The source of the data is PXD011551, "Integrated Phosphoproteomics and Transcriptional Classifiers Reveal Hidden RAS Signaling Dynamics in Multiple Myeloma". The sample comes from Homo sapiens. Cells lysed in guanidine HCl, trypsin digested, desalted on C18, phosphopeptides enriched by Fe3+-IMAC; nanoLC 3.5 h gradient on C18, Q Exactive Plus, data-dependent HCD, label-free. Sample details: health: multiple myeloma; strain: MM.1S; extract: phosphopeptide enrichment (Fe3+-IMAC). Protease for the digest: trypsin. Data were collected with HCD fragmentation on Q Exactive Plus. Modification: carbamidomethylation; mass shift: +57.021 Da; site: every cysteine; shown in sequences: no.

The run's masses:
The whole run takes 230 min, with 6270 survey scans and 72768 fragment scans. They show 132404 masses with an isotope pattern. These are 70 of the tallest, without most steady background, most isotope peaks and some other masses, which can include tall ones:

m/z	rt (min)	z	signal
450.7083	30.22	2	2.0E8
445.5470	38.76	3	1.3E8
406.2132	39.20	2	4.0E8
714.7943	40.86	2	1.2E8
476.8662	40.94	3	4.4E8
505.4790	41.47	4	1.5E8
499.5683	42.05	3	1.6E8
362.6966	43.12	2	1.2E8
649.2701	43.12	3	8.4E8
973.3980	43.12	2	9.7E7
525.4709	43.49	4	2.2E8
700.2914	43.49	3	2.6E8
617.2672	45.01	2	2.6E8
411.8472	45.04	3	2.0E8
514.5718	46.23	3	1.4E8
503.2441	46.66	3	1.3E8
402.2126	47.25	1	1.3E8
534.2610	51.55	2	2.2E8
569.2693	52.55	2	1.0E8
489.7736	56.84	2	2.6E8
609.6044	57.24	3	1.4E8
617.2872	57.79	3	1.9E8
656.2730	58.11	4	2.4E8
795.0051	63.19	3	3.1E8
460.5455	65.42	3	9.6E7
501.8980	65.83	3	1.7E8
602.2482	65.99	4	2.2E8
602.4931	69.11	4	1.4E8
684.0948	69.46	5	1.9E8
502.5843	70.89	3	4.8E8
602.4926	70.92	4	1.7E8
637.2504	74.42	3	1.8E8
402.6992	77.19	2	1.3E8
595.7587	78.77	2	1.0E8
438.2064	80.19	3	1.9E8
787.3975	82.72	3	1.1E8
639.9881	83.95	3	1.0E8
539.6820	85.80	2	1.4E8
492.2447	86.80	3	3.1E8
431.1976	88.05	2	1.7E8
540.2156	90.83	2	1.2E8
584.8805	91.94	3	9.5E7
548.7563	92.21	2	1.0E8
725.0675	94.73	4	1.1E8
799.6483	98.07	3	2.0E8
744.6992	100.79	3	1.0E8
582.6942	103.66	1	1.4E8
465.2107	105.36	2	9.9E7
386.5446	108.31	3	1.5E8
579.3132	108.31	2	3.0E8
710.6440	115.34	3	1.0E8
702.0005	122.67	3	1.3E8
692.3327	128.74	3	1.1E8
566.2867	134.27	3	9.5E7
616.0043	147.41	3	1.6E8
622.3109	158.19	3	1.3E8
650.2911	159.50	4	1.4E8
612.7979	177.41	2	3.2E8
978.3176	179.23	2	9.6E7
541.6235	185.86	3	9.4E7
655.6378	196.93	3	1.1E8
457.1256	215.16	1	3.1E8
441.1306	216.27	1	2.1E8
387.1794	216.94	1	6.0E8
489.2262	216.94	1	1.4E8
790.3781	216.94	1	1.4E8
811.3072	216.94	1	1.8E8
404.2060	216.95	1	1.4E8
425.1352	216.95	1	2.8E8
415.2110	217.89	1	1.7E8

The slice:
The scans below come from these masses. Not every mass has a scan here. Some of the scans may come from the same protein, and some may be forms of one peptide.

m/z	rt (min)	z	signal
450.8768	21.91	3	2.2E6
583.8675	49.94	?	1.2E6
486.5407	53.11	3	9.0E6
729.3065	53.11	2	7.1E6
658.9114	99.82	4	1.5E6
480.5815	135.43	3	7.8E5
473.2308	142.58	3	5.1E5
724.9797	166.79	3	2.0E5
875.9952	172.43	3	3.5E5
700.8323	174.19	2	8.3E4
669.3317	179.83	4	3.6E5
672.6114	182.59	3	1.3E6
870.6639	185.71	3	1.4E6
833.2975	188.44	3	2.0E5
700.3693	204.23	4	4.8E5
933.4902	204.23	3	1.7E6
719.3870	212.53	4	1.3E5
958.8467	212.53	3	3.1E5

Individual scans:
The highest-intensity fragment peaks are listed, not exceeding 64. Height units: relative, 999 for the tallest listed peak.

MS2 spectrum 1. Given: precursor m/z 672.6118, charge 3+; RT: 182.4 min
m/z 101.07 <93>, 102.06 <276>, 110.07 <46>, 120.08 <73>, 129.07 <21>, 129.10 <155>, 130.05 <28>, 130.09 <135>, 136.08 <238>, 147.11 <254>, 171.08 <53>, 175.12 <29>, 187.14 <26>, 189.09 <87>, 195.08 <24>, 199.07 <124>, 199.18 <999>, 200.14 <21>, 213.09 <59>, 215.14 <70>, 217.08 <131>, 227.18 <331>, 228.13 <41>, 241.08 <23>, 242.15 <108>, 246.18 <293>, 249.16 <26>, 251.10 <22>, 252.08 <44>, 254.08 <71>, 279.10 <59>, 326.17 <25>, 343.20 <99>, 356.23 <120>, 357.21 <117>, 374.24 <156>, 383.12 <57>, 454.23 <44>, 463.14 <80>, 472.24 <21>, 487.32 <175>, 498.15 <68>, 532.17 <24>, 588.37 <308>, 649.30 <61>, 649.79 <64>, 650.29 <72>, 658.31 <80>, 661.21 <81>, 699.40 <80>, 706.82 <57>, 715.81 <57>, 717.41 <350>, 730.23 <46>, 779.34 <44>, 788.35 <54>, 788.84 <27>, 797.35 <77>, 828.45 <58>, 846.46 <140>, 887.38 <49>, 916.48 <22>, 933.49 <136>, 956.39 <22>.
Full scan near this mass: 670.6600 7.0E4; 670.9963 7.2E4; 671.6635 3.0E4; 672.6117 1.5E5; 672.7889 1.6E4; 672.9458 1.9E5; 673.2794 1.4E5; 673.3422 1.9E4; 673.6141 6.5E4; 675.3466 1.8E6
Ions assigned: y1 (147.11); y2 (246.18); y3 (374.24); y4 (487.32); y5 (588.37); y6 (717.41); y7 (846.46); y8 (933.49); b2 (227.18); y1-H2O (129.10); y1-NH3 (130.09); y3-H2O (356.23); y3-NH3 (357.21); y6-H2O (699.40); y7-H2O (828.45); a2 (199.18); internal TL-CO (187.14); internal ES-CO (189.09); internal ES-H2O (199.07); internal QV-CO (200.14); internal TL (215.14); internal ES (217.08); internal QV (228.13); internal LQ (242.15); internal YD-CO (251.10); internal YD (279.10); internal TLQ (343.20); immonium Q (101.07); immonium E (102.06); immonium Y (136.08)
Possible peptides:
1) IIYDS[Phospho]DS[Phospho]ESEETLQVK (0.65)
2) IIY[Phospho]DS[Phospho]DSESEETLQVK (0.15)
3) IIY[Phospho]DSDS[Phospho]ESEETLQVK (0.15)
These differ only in where the modification sits.

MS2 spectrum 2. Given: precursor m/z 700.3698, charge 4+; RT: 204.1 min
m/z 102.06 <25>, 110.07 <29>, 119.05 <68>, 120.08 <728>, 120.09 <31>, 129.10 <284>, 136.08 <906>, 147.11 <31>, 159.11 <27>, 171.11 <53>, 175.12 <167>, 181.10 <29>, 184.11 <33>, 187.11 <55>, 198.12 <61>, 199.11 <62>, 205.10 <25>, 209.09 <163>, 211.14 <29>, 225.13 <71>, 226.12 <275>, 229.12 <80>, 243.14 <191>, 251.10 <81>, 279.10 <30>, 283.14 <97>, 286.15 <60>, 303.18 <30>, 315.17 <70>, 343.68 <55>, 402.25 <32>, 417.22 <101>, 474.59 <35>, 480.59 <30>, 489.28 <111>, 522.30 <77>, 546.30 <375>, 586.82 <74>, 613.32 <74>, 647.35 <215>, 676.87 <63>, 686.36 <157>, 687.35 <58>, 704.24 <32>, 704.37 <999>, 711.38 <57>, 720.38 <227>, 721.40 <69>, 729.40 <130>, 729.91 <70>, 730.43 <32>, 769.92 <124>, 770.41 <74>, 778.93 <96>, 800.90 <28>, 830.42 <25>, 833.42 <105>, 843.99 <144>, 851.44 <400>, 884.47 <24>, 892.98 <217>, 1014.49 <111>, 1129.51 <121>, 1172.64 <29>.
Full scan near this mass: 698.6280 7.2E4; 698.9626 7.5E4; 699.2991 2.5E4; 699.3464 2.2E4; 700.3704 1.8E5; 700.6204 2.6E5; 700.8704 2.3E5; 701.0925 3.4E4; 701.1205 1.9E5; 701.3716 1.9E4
Ions assigned: y1 (175.12); y2 (303.18); y3 (402.25); y4 (489.28); y5 (546.30); y6 (647.35); y7 (704.37); y8 (851.44); y9 (1014.49); y10 (1129.51); b2 (243.14); b7 (830.42); b10 (1172.64); b10++ (586.82); b13++ (729.40); b14++ (778.93); b16++ (892.98); y2-NH3 (286.15); y6-H2O++ (315.17); y7-H2O (686.36); y7-H2O++ (343.68); y8-H2O (833.42); y8-H2O++ (417.22); b2-H2O (225.13); b2-NH3 (226.12); b5-H3PO4 (522.30); b12-H2O++ (676.87); b13-H2O++ (720.38); b14-H2O++ (769.92); b14-NH3++ (770.41); b16-H3PO4++ (843.99); b16-NH3++ (884.47); internal SV-CO (159.11); internal TP-CO (171.11); internal TP-H2O (181.10); internal SV (187.11); internal TP (199.11); internal FG (205.10); internal PL (211.14); internal LD (229.12); internal DY-CO (251.10); internal DY (279.10); internal PTSVLD (613.32); immonium F (120.08); immonium Y (136.08)
Possible peptides:
1) NKPLS[Phospho]PIKLTPTSVLDYFGTGSVQR (0.95)

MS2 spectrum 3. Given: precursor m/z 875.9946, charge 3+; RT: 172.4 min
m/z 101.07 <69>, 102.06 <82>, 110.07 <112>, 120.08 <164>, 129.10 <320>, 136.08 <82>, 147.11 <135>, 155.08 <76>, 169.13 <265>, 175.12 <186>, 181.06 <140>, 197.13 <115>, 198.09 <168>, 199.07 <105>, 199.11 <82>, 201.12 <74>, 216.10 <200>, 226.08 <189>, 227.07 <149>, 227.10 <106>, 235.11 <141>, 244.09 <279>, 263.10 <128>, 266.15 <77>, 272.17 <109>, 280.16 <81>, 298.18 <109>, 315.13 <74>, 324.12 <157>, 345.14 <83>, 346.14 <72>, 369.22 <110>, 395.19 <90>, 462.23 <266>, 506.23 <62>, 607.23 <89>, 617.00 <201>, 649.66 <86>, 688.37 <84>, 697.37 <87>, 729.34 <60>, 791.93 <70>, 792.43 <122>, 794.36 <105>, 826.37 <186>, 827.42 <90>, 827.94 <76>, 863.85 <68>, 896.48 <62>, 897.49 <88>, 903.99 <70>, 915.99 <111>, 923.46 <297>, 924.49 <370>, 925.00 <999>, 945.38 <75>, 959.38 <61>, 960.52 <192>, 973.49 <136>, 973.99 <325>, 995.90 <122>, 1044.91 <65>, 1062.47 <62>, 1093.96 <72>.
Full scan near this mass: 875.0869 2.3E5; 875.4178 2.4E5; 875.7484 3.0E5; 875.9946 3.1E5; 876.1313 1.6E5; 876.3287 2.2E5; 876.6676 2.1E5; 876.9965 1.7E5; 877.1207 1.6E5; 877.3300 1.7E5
Ions assigned: y1 (147.11); y5 (729.34); y7 (959.38); b2 (244.09); y1-H2O (129.10); y6-H2O (826.37); y16-H3PO4++ (1044.91); b2-H2O (226.08); b2-NH3 (227.07); b3-NH3 (324.12); a1 (101.07); a2 (216.10); immonium E (102.06); immonium F (120.08); immonium Y (136.08)
Possible peptides:
1) QDPVTY[Phospho]IS[Phospho]ETDEEDDFM[Oxidation]CKK (0.20)
2) QDPVT[Phospho]Y[Phospho]ISETDEEDDFM[Oxidation]CKK (0.20)
3) QDPVT[Phospho]YIS[Phospho]ETDEEDDFM[Oxidation]CKK (0.20)
4) QDPVTYIS[Phospho]ET[Phospho]DEEDDFM[Oxidation]CKK (0.10)
These differ only in where the modification sits.

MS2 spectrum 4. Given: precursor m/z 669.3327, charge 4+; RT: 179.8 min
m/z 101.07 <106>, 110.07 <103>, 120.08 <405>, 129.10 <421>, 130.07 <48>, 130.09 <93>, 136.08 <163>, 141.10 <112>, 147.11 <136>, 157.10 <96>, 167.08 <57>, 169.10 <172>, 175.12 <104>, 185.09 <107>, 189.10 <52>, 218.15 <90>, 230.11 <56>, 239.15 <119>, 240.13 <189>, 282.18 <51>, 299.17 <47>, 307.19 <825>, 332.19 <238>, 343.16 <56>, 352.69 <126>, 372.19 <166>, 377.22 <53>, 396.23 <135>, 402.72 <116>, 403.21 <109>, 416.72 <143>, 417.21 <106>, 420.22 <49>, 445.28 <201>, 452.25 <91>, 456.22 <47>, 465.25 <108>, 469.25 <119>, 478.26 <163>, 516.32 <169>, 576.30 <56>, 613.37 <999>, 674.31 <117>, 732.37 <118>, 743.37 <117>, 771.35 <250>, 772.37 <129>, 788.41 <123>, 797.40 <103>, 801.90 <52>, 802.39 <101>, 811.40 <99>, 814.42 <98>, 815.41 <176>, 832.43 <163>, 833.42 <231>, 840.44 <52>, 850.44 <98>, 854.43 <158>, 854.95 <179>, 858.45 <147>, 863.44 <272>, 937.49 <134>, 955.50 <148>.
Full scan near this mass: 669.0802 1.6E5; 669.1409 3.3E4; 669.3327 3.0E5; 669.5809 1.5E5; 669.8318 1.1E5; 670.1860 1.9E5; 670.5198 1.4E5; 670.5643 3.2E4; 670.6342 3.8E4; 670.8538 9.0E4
Ions assigned: y1 (147.11); y2 (218.15); y3 (332.19); y4 (445.28); y5 (516.32); y6 (613.37); y6++ (307.19); y10++ (478.26); y17++ (863.44); b3 (420.22); y1-H2O (129.10); y1-NH3 (130.09); y8-H2O++ (377.22); y10-H2O++ (469.25); y17-H2O++ (854.43); b2-H2O (239.15); b2-NH3 (240.13); b2-H2O++ (120.08); b7-H3PO4 (850.44); a1 (101.07); internal PA-CO (141.10); internal PS-CO (157.10); internal PS-H2O (167.08); internal PA (169.10); internal PS (185.09); internal PAL (282.18); internal ALN (299.17); internal PSGT (343.16); internal PALN (396.23); internal PPEK (452.25); internal PEKDGF (674.31); immonium Y (136.08)
Possible peptides:
1) QKYLSFT[Phospho]PPEKDGFPSGTPALNAK with an M+1 precursor (0.55)
2) QKYLS[Phospho]FTPPEKDGFPSGTPALNAK with an M+1 precursor (0.30)
These differ only in where the modification sits.

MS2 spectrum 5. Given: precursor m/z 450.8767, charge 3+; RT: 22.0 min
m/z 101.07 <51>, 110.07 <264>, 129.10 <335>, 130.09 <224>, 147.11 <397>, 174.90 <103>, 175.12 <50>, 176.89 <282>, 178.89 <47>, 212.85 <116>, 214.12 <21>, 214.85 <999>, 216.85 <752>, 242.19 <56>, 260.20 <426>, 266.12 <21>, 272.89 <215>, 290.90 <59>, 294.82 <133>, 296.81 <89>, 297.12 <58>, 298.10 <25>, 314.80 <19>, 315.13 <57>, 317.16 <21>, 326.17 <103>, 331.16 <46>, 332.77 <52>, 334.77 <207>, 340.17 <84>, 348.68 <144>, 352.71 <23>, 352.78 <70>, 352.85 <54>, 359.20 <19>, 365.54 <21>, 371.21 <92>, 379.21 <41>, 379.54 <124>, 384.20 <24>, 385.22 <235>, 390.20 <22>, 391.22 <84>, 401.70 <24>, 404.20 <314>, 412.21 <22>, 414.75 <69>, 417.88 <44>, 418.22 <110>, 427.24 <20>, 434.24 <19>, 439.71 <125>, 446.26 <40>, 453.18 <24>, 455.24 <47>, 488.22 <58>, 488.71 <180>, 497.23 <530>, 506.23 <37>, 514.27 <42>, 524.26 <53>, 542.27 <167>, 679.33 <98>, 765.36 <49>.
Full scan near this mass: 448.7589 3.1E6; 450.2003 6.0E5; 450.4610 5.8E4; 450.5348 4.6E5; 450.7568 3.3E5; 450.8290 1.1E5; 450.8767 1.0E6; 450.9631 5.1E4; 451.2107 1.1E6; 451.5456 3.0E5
Ions assigned: y1 (147.11); y2 (260.20); y4 (446.26); b8++ (453.18); y1-H2O (129.10); y1-NH3 (130.09); y2-H2O (242.19); b4-H3PO4 (384.20); b5-H3PO4 (455.24); b6-H3PO4 (542.27); b7-H3PO4 (679.33); b7-H3PO4++ (340.17); b8-H3PO4++ (404.20); b9-H3PO4++ (439.71); b10-H3PO4++ (497.23); parent-H3PO4+++ (418.22); internal QAD (315.13); immonium Q (101.07); immonium H (110.07)
Possible peptides:
1) RSAS[Phospho]ASHQADIK (0.40)
2) RSASAS[Phospho]HQADIK (0.35)
3) RS[Phospho]ASASHQADIK (0.25)
These differ only in where the modification sits.

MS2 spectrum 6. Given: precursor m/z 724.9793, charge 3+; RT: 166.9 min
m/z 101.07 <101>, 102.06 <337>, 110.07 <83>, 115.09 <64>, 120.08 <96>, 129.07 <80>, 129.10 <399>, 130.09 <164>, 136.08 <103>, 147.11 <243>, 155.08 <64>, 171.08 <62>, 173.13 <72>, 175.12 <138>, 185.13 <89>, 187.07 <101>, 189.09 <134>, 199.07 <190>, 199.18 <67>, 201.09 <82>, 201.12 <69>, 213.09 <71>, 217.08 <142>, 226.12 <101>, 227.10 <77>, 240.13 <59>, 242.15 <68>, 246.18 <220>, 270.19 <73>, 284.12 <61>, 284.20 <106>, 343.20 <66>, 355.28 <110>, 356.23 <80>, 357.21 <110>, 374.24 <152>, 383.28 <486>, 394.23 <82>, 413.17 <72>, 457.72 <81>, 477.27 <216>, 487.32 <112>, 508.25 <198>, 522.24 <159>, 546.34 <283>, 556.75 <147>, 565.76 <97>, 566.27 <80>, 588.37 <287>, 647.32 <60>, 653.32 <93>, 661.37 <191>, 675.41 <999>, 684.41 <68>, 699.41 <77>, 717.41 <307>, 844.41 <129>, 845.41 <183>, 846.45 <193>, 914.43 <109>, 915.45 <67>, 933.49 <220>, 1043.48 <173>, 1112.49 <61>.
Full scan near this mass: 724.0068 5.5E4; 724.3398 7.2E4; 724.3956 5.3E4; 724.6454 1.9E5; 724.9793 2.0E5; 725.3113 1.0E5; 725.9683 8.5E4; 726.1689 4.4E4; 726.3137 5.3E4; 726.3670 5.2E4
Ions assigned: y1 (147.11); y2 (246.18); y3 (374.24); y4 (487.32); y5 (588.37); y6 (717.41); y7 (846.45); y8 (933.49); b2 (270.19); b3 (383.28); b4 (546.34); b5 (661.37); y1-H2O (129.10); y1-NH3 (130.09); y3-H2O (356.23); y3-NH3 (357.21); y6-H2O (699.41); b7-H3PO4 (845.41); a3 (355.28); internal TLQ (343.20); immonium Q (101.07); immonium E (102.06); immonium Y (136.08)
Possible peptides:
1) RIIYDS[Phospho]DS[Phospho]ESEETLQVK with an M+1 precursor (0.95)

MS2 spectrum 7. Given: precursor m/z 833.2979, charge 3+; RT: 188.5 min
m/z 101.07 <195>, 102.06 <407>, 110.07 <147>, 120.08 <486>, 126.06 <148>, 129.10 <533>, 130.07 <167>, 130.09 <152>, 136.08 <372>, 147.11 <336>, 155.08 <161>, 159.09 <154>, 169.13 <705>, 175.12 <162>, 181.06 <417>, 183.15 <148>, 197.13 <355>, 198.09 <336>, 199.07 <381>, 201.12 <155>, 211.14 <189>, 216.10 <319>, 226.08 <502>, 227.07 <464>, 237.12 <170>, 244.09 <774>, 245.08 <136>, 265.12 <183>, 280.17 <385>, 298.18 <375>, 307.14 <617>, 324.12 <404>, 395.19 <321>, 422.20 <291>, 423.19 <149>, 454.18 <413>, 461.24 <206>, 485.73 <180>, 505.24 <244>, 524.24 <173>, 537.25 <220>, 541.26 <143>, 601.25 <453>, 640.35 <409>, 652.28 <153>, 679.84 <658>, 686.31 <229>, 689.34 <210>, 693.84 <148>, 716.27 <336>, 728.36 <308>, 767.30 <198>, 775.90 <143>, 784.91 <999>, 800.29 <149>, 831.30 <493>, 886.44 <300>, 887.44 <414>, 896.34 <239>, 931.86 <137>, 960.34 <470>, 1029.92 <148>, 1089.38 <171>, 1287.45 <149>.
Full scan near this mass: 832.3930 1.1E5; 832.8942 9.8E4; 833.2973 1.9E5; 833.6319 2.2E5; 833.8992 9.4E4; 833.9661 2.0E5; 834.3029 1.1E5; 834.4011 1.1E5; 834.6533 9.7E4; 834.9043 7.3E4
Ions assigned: y1 (147.11); y2 (307.14); y3 (454.18); y4 (601.25); y5 (716.27); y6 (831.30); y7 (960.34); b2 (244.09); b5 (541.26); y1-H2O (129.10); y1-NH3 (130.09); y4-CH4SO (537.25); y5-CH4SO (652.28); y7-CH4SO (896.34); y10-H3PO4 (1287.45); b2-H2O (226.08); b2-NH3 (227.07); b3-NH3 (324.12); b4-H2O (422.20); b4-NH3 (423.19); b5-NH3 (524.24); b6-H2O (686.31); a1 (101.07); a2 (216.10); internal PV-CO (169.13); internal PV (197.13); internal VT (201.12); internal TY-CO (237.12); internal DE (245.08); internal TY (265.12); internal PVT-H2O (280.17); internal PVT (298.18); internal PVTY (461.24); immonium E (102.06); immonium F (120.08); immonium Y (136.08)
Possible peptides:
1) QDPVTYIS[Phospho]ET[Phospho]DEEDDFM[Oxidation]CK (0.95)

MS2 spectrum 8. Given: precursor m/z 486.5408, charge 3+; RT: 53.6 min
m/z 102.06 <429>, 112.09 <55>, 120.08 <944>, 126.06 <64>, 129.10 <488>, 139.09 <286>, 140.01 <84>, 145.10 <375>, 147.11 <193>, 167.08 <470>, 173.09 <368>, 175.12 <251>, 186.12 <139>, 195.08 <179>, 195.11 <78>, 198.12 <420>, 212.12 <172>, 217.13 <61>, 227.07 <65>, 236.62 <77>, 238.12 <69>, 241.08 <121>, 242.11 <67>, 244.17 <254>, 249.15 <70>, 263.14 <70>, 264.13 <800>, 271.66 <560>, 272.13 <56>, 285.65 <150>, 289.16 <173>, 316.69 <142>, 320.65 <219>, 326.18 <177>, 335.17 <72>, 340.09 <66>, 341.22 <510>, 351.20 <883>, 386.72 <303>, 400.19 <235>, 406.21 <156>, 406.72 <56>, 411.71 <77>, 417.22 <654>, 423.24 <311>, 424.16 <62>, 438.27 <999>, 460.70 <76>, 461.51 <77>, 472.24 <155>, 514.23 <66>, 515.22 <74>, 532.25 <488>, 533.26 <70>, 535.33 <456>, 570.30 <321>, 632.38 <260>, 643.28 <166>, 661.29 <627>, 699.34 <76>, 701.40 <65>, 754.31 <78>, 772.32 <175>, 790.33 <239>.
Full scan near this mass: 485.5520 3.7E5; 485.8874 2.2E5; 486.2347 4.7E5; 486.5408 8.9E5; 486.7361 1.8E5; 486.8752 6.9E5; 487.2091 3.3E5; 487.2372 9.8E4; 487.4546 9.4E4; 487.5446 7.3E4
Ions assigned: y1 (175.12); y2 (289.16); y3 (417.22); y4 (532.25); y5 (661.29); y6 (790.33); b2 (186.12); b4 (424.16); y2-NH3 (272.13); y3-NH3 (400.19); y4-H2O (514.23); y4-NH3 (515.22); y5-H2O (643.28); y6-H2O (772.32); b3-H2O++ (120.08); b4-H3PO4 (326.18); b5-H3PO4 (423.24); b5-H3PO4++ (212.12); b6-H3PO4 (570.30); b6-H3PO4++ (285.65); b7-H3PO4 (699.34); immonium E (102.06); immonium R-NH3 (112.09)
Possible peptides:
1) GKAS[Phospho]PFEEDQNR (0.99)

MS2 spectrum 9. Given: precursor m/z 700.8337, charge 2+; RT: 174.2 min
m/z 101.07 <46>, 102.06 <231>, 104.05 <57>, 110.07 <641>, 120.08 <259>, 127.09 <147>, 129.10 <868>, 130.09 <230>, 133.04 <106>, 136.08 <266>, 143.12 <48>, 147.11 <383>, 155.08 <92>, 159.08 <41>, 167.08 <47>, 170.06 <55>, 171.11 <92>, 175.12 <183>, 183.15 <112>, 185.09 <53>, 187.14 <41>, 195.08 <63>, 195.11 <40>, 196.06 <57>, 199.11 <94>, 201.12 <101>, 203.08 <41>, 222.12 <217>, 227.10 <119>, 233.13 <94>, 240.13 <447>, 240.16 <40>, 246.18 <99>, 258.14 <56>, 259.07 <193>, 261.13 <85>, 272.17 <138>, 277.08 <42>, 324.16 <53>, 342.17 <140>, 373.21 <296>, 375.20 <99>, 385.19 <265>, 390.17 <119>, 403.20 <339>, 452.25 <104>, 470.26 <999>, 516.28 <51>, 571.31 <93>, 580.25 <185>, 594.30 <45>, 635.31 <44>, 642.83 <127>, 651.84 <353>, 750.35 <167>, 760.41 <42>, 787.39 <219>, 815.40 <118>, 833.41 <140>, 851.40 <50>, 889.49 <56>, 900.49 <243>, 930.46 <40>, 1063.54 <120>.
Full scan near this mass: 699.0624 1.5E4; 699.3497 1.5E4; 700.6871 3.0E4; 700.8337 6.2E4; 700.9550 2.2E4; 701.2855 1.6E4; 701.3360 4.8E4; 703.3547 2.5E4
Ions assigned: y1 (147.11); y3 (373.21); y4 (470.26); y5 (571.31); b2 (240.13); b3 (403.20); b4 (516.28); y1-H2O (129.10); y1-NH3 (130.09); y2-H2O (258.14); y4-H2O (452.25); y7-H3PO4 (787.39); y8-H3PO4 (900.49); b2-H2O (222.12); b3-H2O (385.19); b7-H3PO4 (833.41); a3 (375.20); parent-H3PO4++ (651.84); internal TP-CO (171.11); internal PP (195.11); internal TP (199.11); internal PE (227.10); internal PPE (324.16); immonium Q (101.07); immonium E (102.06); immonium F (120.08); immonium Y (136.08)
Possible peptides:
1) [Gln->pyro-Glu]-QKYLS[Phospho]FTPPEK (0.65)
2) [Gln->pyro-Glu]-QKYLSFT[Phospho]PPEK (0.25)
These differ only in where the modification sits.

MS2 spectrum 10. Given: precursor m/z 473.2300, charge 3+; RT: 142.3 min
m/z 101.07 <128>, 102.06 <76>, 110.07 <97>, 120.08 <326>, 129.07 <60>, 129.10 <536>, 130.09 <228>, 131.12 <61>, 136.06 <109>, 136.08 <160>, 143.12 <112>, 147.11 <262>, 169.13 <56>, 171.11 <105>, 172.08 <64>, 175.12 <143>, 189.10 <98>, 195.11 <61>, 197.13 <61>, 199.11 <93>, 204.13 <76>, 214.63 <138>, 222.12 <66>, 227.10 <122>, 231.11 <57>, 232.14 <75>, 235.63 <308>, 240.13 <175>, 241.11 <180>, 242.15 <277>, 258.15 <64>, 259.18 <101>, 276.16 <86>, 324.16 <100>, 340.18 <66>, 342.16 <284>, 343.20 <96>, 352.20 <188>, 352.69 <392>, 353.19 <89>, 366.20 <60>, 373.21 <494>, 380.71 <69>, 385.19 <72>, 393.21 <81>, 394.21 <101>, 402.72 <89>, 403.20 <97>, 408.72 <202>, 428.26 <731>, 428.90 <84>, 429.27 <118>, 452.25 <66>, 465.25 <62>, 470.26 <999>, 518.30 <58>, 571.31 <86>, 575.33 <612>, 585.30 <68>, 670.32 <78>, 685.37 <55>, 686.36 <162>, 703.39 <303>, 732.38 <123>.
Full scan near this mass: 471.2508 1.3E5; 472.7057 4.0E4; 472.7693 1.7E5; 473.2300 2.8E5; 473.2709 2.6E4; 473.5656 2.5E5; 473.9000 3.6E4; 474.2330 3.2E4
Ions assigned: y1 (147.11); y2 (276.16); y3 (373.21); y4 (470.26); y4++ (235.63); y5 (571.31); y1-H2O (129.10); y1-NH3 (130.09); y2-H2O (258.15); y4-H2O (452.25); b2-NH3 (240.13); b2-H2O++ (120.08); b3-NH3 (403.20); a1 (101.07); internal PPE (324.16); immonium E (102.06); immonium Y (136.08)
Possible peptides:
1) QKYLS[Phospho]FTPPEK (0.90)

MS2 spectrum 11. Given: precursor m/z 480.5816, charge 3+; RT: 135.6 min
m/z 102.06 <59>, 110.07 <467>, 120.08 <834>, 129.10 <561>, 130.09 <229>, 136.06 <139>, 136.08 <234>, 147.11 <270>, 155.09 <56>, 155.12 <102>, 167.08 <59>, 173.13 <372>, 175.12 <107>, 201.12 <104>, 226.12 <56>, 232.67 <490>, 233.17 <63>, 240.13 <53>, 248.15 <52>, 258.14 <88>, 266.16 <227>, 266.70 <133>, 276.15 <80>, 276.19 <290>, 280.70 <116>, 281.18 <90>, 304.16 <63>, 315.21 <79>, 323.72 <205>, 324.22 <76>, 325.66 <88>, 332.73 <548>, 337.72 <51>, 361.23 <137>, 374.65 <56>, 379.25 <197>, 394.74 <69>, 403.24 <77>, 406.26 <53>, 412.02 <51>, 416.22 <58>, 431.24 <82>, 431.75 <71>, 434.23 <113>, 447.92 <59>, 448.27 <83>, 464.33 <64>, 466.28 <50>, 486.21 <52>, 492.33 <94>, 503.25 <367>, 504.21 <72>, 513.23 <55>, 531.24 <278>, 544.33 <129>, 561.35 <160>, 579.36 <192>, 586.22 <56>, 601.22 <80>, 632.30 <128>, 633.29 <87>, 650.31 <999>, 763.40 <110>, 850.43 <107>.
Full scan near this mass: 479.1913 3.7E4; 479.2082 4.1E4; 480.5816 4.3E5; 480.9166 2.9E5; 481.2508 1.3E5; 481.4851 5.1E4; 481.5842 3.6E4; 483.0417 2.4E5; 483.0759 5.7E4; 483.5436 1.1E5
Ions assigned: y1 (147.11); y2 (276.15); y4 (434.23); y5 (601.22); y6++ (374.65); b2 (266.16); b3 (379.25); b4 (492.33); b5 (579.36); y1-H2O (129.10); y1-NH3 (130.09); y2-H2O (258.14); y4-H2O (416.22); y5-H3PO4 (503.25); y6-H3PO4 (650.31); y6-H3PO4++ (325.66); y7-H3PO4 (763.40); y8-H3PO4 (850.43); b2-H2O (248.15); b3-H2O (361.23); b5-H2O (561.35); b5-H2O++ (281.18); b6-H2O++ (337.72); a4 (464.33); parent-H3PO4+++ (447.92); internal IS-CO (173.13); internal IS (201.12); immonium E (102.06); immonium H (110.07); immonium F (120.08)
Possible peptides:
1) HKIISIFS[Phospho]GTEK (0.95)

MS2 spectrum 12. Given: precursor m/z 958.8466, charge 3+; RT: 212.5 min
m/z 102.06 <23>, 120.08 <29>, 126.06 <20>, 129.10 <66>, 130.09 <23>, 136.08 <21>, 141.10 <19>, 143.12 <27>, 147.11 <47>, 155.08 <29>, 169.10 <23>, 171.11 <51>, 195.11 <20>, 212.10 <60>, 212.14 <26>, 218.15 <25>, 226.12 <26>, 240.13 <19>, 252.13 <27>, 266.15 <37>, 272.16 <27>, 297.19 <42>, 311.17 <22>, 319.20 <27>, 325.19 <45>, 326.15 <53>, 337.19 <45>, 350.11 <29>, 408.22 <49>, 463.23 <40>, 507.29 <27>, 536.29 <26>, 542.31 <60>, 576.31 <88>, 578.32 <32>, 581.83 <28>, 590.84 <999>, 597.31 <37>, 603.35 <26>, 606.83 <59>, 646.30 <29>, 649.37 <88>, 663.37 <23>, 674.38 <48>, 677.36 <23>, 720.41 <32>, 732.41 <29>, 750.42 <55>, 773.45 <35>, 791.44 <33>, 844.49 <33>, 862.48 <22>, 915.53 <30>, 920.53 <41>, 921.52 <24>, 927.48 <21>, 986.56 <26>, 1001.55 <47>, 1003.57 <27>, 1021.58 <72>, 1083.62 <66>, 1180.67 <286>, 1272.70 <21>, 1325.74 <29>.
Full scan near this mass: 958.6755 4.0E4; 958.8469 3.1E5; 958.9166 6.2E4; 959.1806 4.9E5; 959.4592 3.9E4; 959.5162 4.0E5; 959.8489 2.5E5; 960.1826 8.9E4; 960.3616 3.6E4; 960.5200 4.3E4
Ions assigned: y1 (147.11); y2 (218.15); y3 (319.20); y7 (603.35); y8 (674.38); y9 (773.45); y10 (844.49); y11 (915.53); y12 (986.56); y13 (1083.62); y13++ (542.31); y14 (1180.67); y14++ (590.84); y21++ (927.48); b2 (171.11); b3 (272.16); b6 (597.31); b9 (920.53); b10 (1021.58); y1-H2O (129.10); y1-NH3 (130.09); y14-H2O++ (581.83); b10-H2O (1003.57); b13-H3PO4 (1272.70); a2 (143.12); internal PA-CO (141.10); internal PG (155.08); internal PA (169.10); internal PP (195.11); internal PGG (212.10); internal PAA (240.13); internal PPA (266.15); internal PAAA (311.17); internal PGGL (325.19); internal PPM (326.15); internal PPAA (337.19); internal PAT[Phospho] (350.11); internal PPAAA (408.22); internal PPAAAV (507.29); internal PPMPL (536.29); internal PPMPLL (649.37)
Possible peptides:
1) AVTPPMPLLTPAT[Phospho]PGGLPPAAAVAAAAATAK (0.99)

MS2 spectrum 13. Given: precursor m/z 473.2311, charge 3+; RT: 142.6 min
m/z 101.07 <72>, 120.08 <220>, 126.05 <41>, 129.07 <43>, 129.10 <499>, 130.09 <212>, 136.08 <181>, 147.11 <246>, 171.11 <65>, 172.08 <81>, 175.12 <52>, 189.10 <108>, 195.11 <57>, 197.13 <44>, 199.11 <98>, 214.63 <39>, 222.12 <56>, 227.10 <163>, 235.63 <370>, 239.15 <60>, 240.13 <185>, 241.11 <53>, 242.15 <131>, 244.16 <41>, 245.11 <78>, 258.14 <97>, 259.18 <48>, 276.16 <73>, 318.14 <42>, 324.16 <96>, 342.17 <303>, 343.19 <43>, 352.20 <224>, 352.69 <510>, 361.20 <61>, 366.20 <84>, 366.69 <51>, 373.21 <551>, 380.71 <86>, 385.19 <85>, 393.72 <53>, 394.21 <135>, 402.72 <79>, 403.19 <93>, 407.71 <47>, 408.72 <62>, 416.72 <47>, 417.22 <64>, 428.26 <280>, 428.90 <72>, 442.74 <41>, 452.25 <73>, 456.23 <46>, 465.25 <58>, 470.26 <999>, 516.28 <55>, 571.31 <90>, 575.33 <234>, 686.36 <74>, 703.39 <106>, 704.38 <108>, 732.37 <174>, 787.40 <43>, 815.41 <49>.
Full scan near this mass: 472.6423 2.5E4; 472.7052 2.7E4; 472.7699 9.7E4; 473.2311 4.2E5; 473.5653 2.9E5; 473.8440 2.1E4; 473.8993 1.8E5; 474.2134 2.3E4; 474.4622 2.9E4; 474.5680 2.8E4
The same precursor as scan 10 and at about the same time. Shared peaks include scan 10's y1, y2, y3, y4, y4++ and y5.
Ions assigned: y1 (147.11); y2 (276.16); y3 (373.21); y4 (470.26); y4++ (235.63); y5 (571.31); y1-H2O (129.10); y1-NH3 (130.09); y2-H2O (258.14); y4-H2O (452.25); y7-H3PO4 (787.40); b2-H2O (239.15); b2-NH3 (240.13); b2-H2O++ (120.08); b3-NH3 (403.19); b4-NH3 (516.28); a1 (101.07); internal TP-CO (171.11); internal PP (195.11); internal TP (199.11); internal PE (227.10); internal PPE (324.16); immonium Y (136.08)
Possible peptides:
1) QKYLS[Phospho]FTPPEK (0.95)

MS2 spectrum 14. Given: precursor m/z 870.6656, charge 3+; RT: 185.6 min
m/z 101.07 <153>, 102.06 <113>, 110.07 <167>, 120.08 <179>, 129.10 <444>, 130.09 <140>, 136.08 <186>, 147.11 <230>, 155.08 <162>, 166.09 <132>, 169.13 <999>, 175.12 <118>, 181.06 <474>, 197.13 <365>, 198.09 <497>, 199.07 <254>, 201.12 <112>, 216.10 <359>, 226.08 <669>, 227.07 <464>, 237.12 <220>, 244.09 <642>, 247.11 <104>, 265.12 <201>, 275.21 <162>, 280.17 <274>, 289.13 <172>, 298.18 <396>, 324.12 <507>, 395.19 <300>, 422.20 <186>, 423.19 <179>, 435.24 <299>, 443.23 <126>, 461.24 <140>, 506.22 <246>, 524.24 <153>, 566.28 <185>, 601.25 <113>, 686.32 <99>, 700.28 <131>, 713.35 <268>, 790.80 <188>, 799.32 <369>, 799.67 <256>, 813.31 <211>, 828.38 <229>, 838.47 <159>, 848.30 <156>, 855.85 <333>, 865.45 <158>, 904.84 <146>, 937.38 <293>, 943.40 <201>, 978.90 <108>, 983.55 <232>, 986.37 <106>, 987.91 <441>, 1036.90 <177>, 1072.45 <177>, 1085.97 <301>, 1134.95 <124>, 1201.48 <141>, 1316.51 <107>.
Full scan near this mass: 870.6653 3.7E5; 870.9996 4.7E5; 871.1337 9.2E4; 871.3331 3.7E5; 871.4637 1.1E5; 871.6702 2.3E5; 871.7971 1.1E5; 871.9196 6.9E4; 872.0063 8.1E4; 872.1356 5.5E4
Relative to scan 7, the neutral mass is about 112.10 Da heavier. Recurring here: that scan's b2 and y1. Moved by the same mass: that scan's y3 to 566.28 (y4 here), y4 to 713.35 (y5 here), y5 to 828.38 (y6 here), y6 to 943.40 (y7 here), y7 to 1072.45 (y8 here).
Ions assigned: y1 (147.11); y2 (275.21); y3 (435.24); y4 (566.28); y5 (713.35); y6 (828.38); y7 (943.40); y8 (1072.45); y9 (1201.48); y9++ (601.25); y10 (1316.51); b2 (244.09); y1-H2O (129.10); y1-NH3 (130.09); y11-H3PO4++ (700.28); y13-H3PO4++ (848.30); y14-H3PO4++ (904.84); y15-H3PO4++ (986.37); y16-H3PO4++ (1036.90); y18-H3PO4++ (1134.95); b2-H2O (226.08); b2-NH3 (227.07); b3-NH3 (324.12); b4-H2O (422.20); b4-NH3 (423.19); b5-NH3 (524.24); b6-H2O (686.32); a1 (101.07); a2 (216.10); internal PV-CO (169.13); internal PV (197.13); internal VT (201.12); internal TY-CO (237.12); internal TY-H2O (247.11); internal TY (265.12); internal PVT-H2O (280.17); internal CK (289.13); internal PVT (298.18); internal PVTY (461.24); immonium E (102.06); immonium F (120.08); immonium Y (136.08)
Possible peptides:
1) QDPVTYIS[Phospho]ET[Phospho]DEEDDFMCKK (0.99)

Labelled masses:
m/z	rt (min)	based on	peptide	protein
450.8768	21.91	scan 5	RSAS[Phospho]ASHQADIK (site uncertain)	LBR
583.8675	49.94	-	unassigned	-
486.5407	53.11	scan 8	GKAS[Phospho]PFEEDQNR	PUM2
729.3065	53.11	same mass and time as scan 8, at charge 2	GKAS[Phospho]PFEEDQNR	PUM2
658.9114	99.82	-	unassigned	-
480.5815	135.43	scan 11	HKIISIFS[Phospho]GTEK	PAK2
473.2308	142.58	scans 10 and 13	QKYLS[Phospho]FTPPEK	PAK2
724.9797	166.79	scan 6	RIIYDS[Phospho]DS[Phospho]ESEETLQVK with an M+1 precursor	RFC1
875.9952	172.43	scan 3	QDPVTY[Phospho]IS[Phospho]ETDEEDDFM[Oxidation]CKK (only a guess)	RFC1, if the peptide is right
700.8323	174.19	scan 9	[Gln->pyro-Glu]-QKYLS[Phospho]FTPPEK (site uncertain)	PAK2
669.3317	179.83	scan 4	QKYLSFT[Phospho]PPEKDGFPSGTPALNAK with an M+1 precursor (site uncertain)	PAK2
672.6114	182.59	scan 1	IIYDS[Phospho]DS[Phospho]ESEETLQVK (site uncertain)	RFC1
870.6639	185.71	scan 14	QDPVTYIS[Phospho]ET[Phospho]DEEDDFMCKK	RFC1
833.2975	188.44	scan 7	QDPVTYIS[Phospho]ET[Phospho]DEEDDFM[Oxidation]CK	RFC1
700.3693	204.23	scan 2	NKPLS[Phospho]PIKLTPTSVLDYFGTGSVQR	RFC1
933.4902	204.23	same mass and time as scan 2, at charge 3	NKPLS[Phospho]PIKLTPTSVLDYFGTGSVQR	RFC1
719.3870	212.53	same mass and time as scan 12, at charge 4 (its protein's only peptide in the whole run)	AVTPPMPLLTPAT[Phospho]PGGLPPAAAVAAAAATAK	PUF60 (rests on one peptide)
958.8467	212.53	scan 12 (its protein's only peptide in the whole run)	AVTPPMPLLTPAT[Phospho]PGGLPPAAAVAAAAATAK	PUF60 (rests on one peptide)

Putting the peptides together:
- Scans 1, 2, 6, 7 and 14: 5 peptides of Replication factor C subunit 1 (RFC1, P35251). These scans cover residues 64-80, 101-120 and 152-176 of its 1148 residues. Scan 3 may belong here too.
- Scans 4, 9, 10, 11 and 13: 3 peptides of Serine/threonine-protein kinase PAK 2 (PAK2, Q13177). These scans cover residues 51-62 and 137-160 of its 524 residues.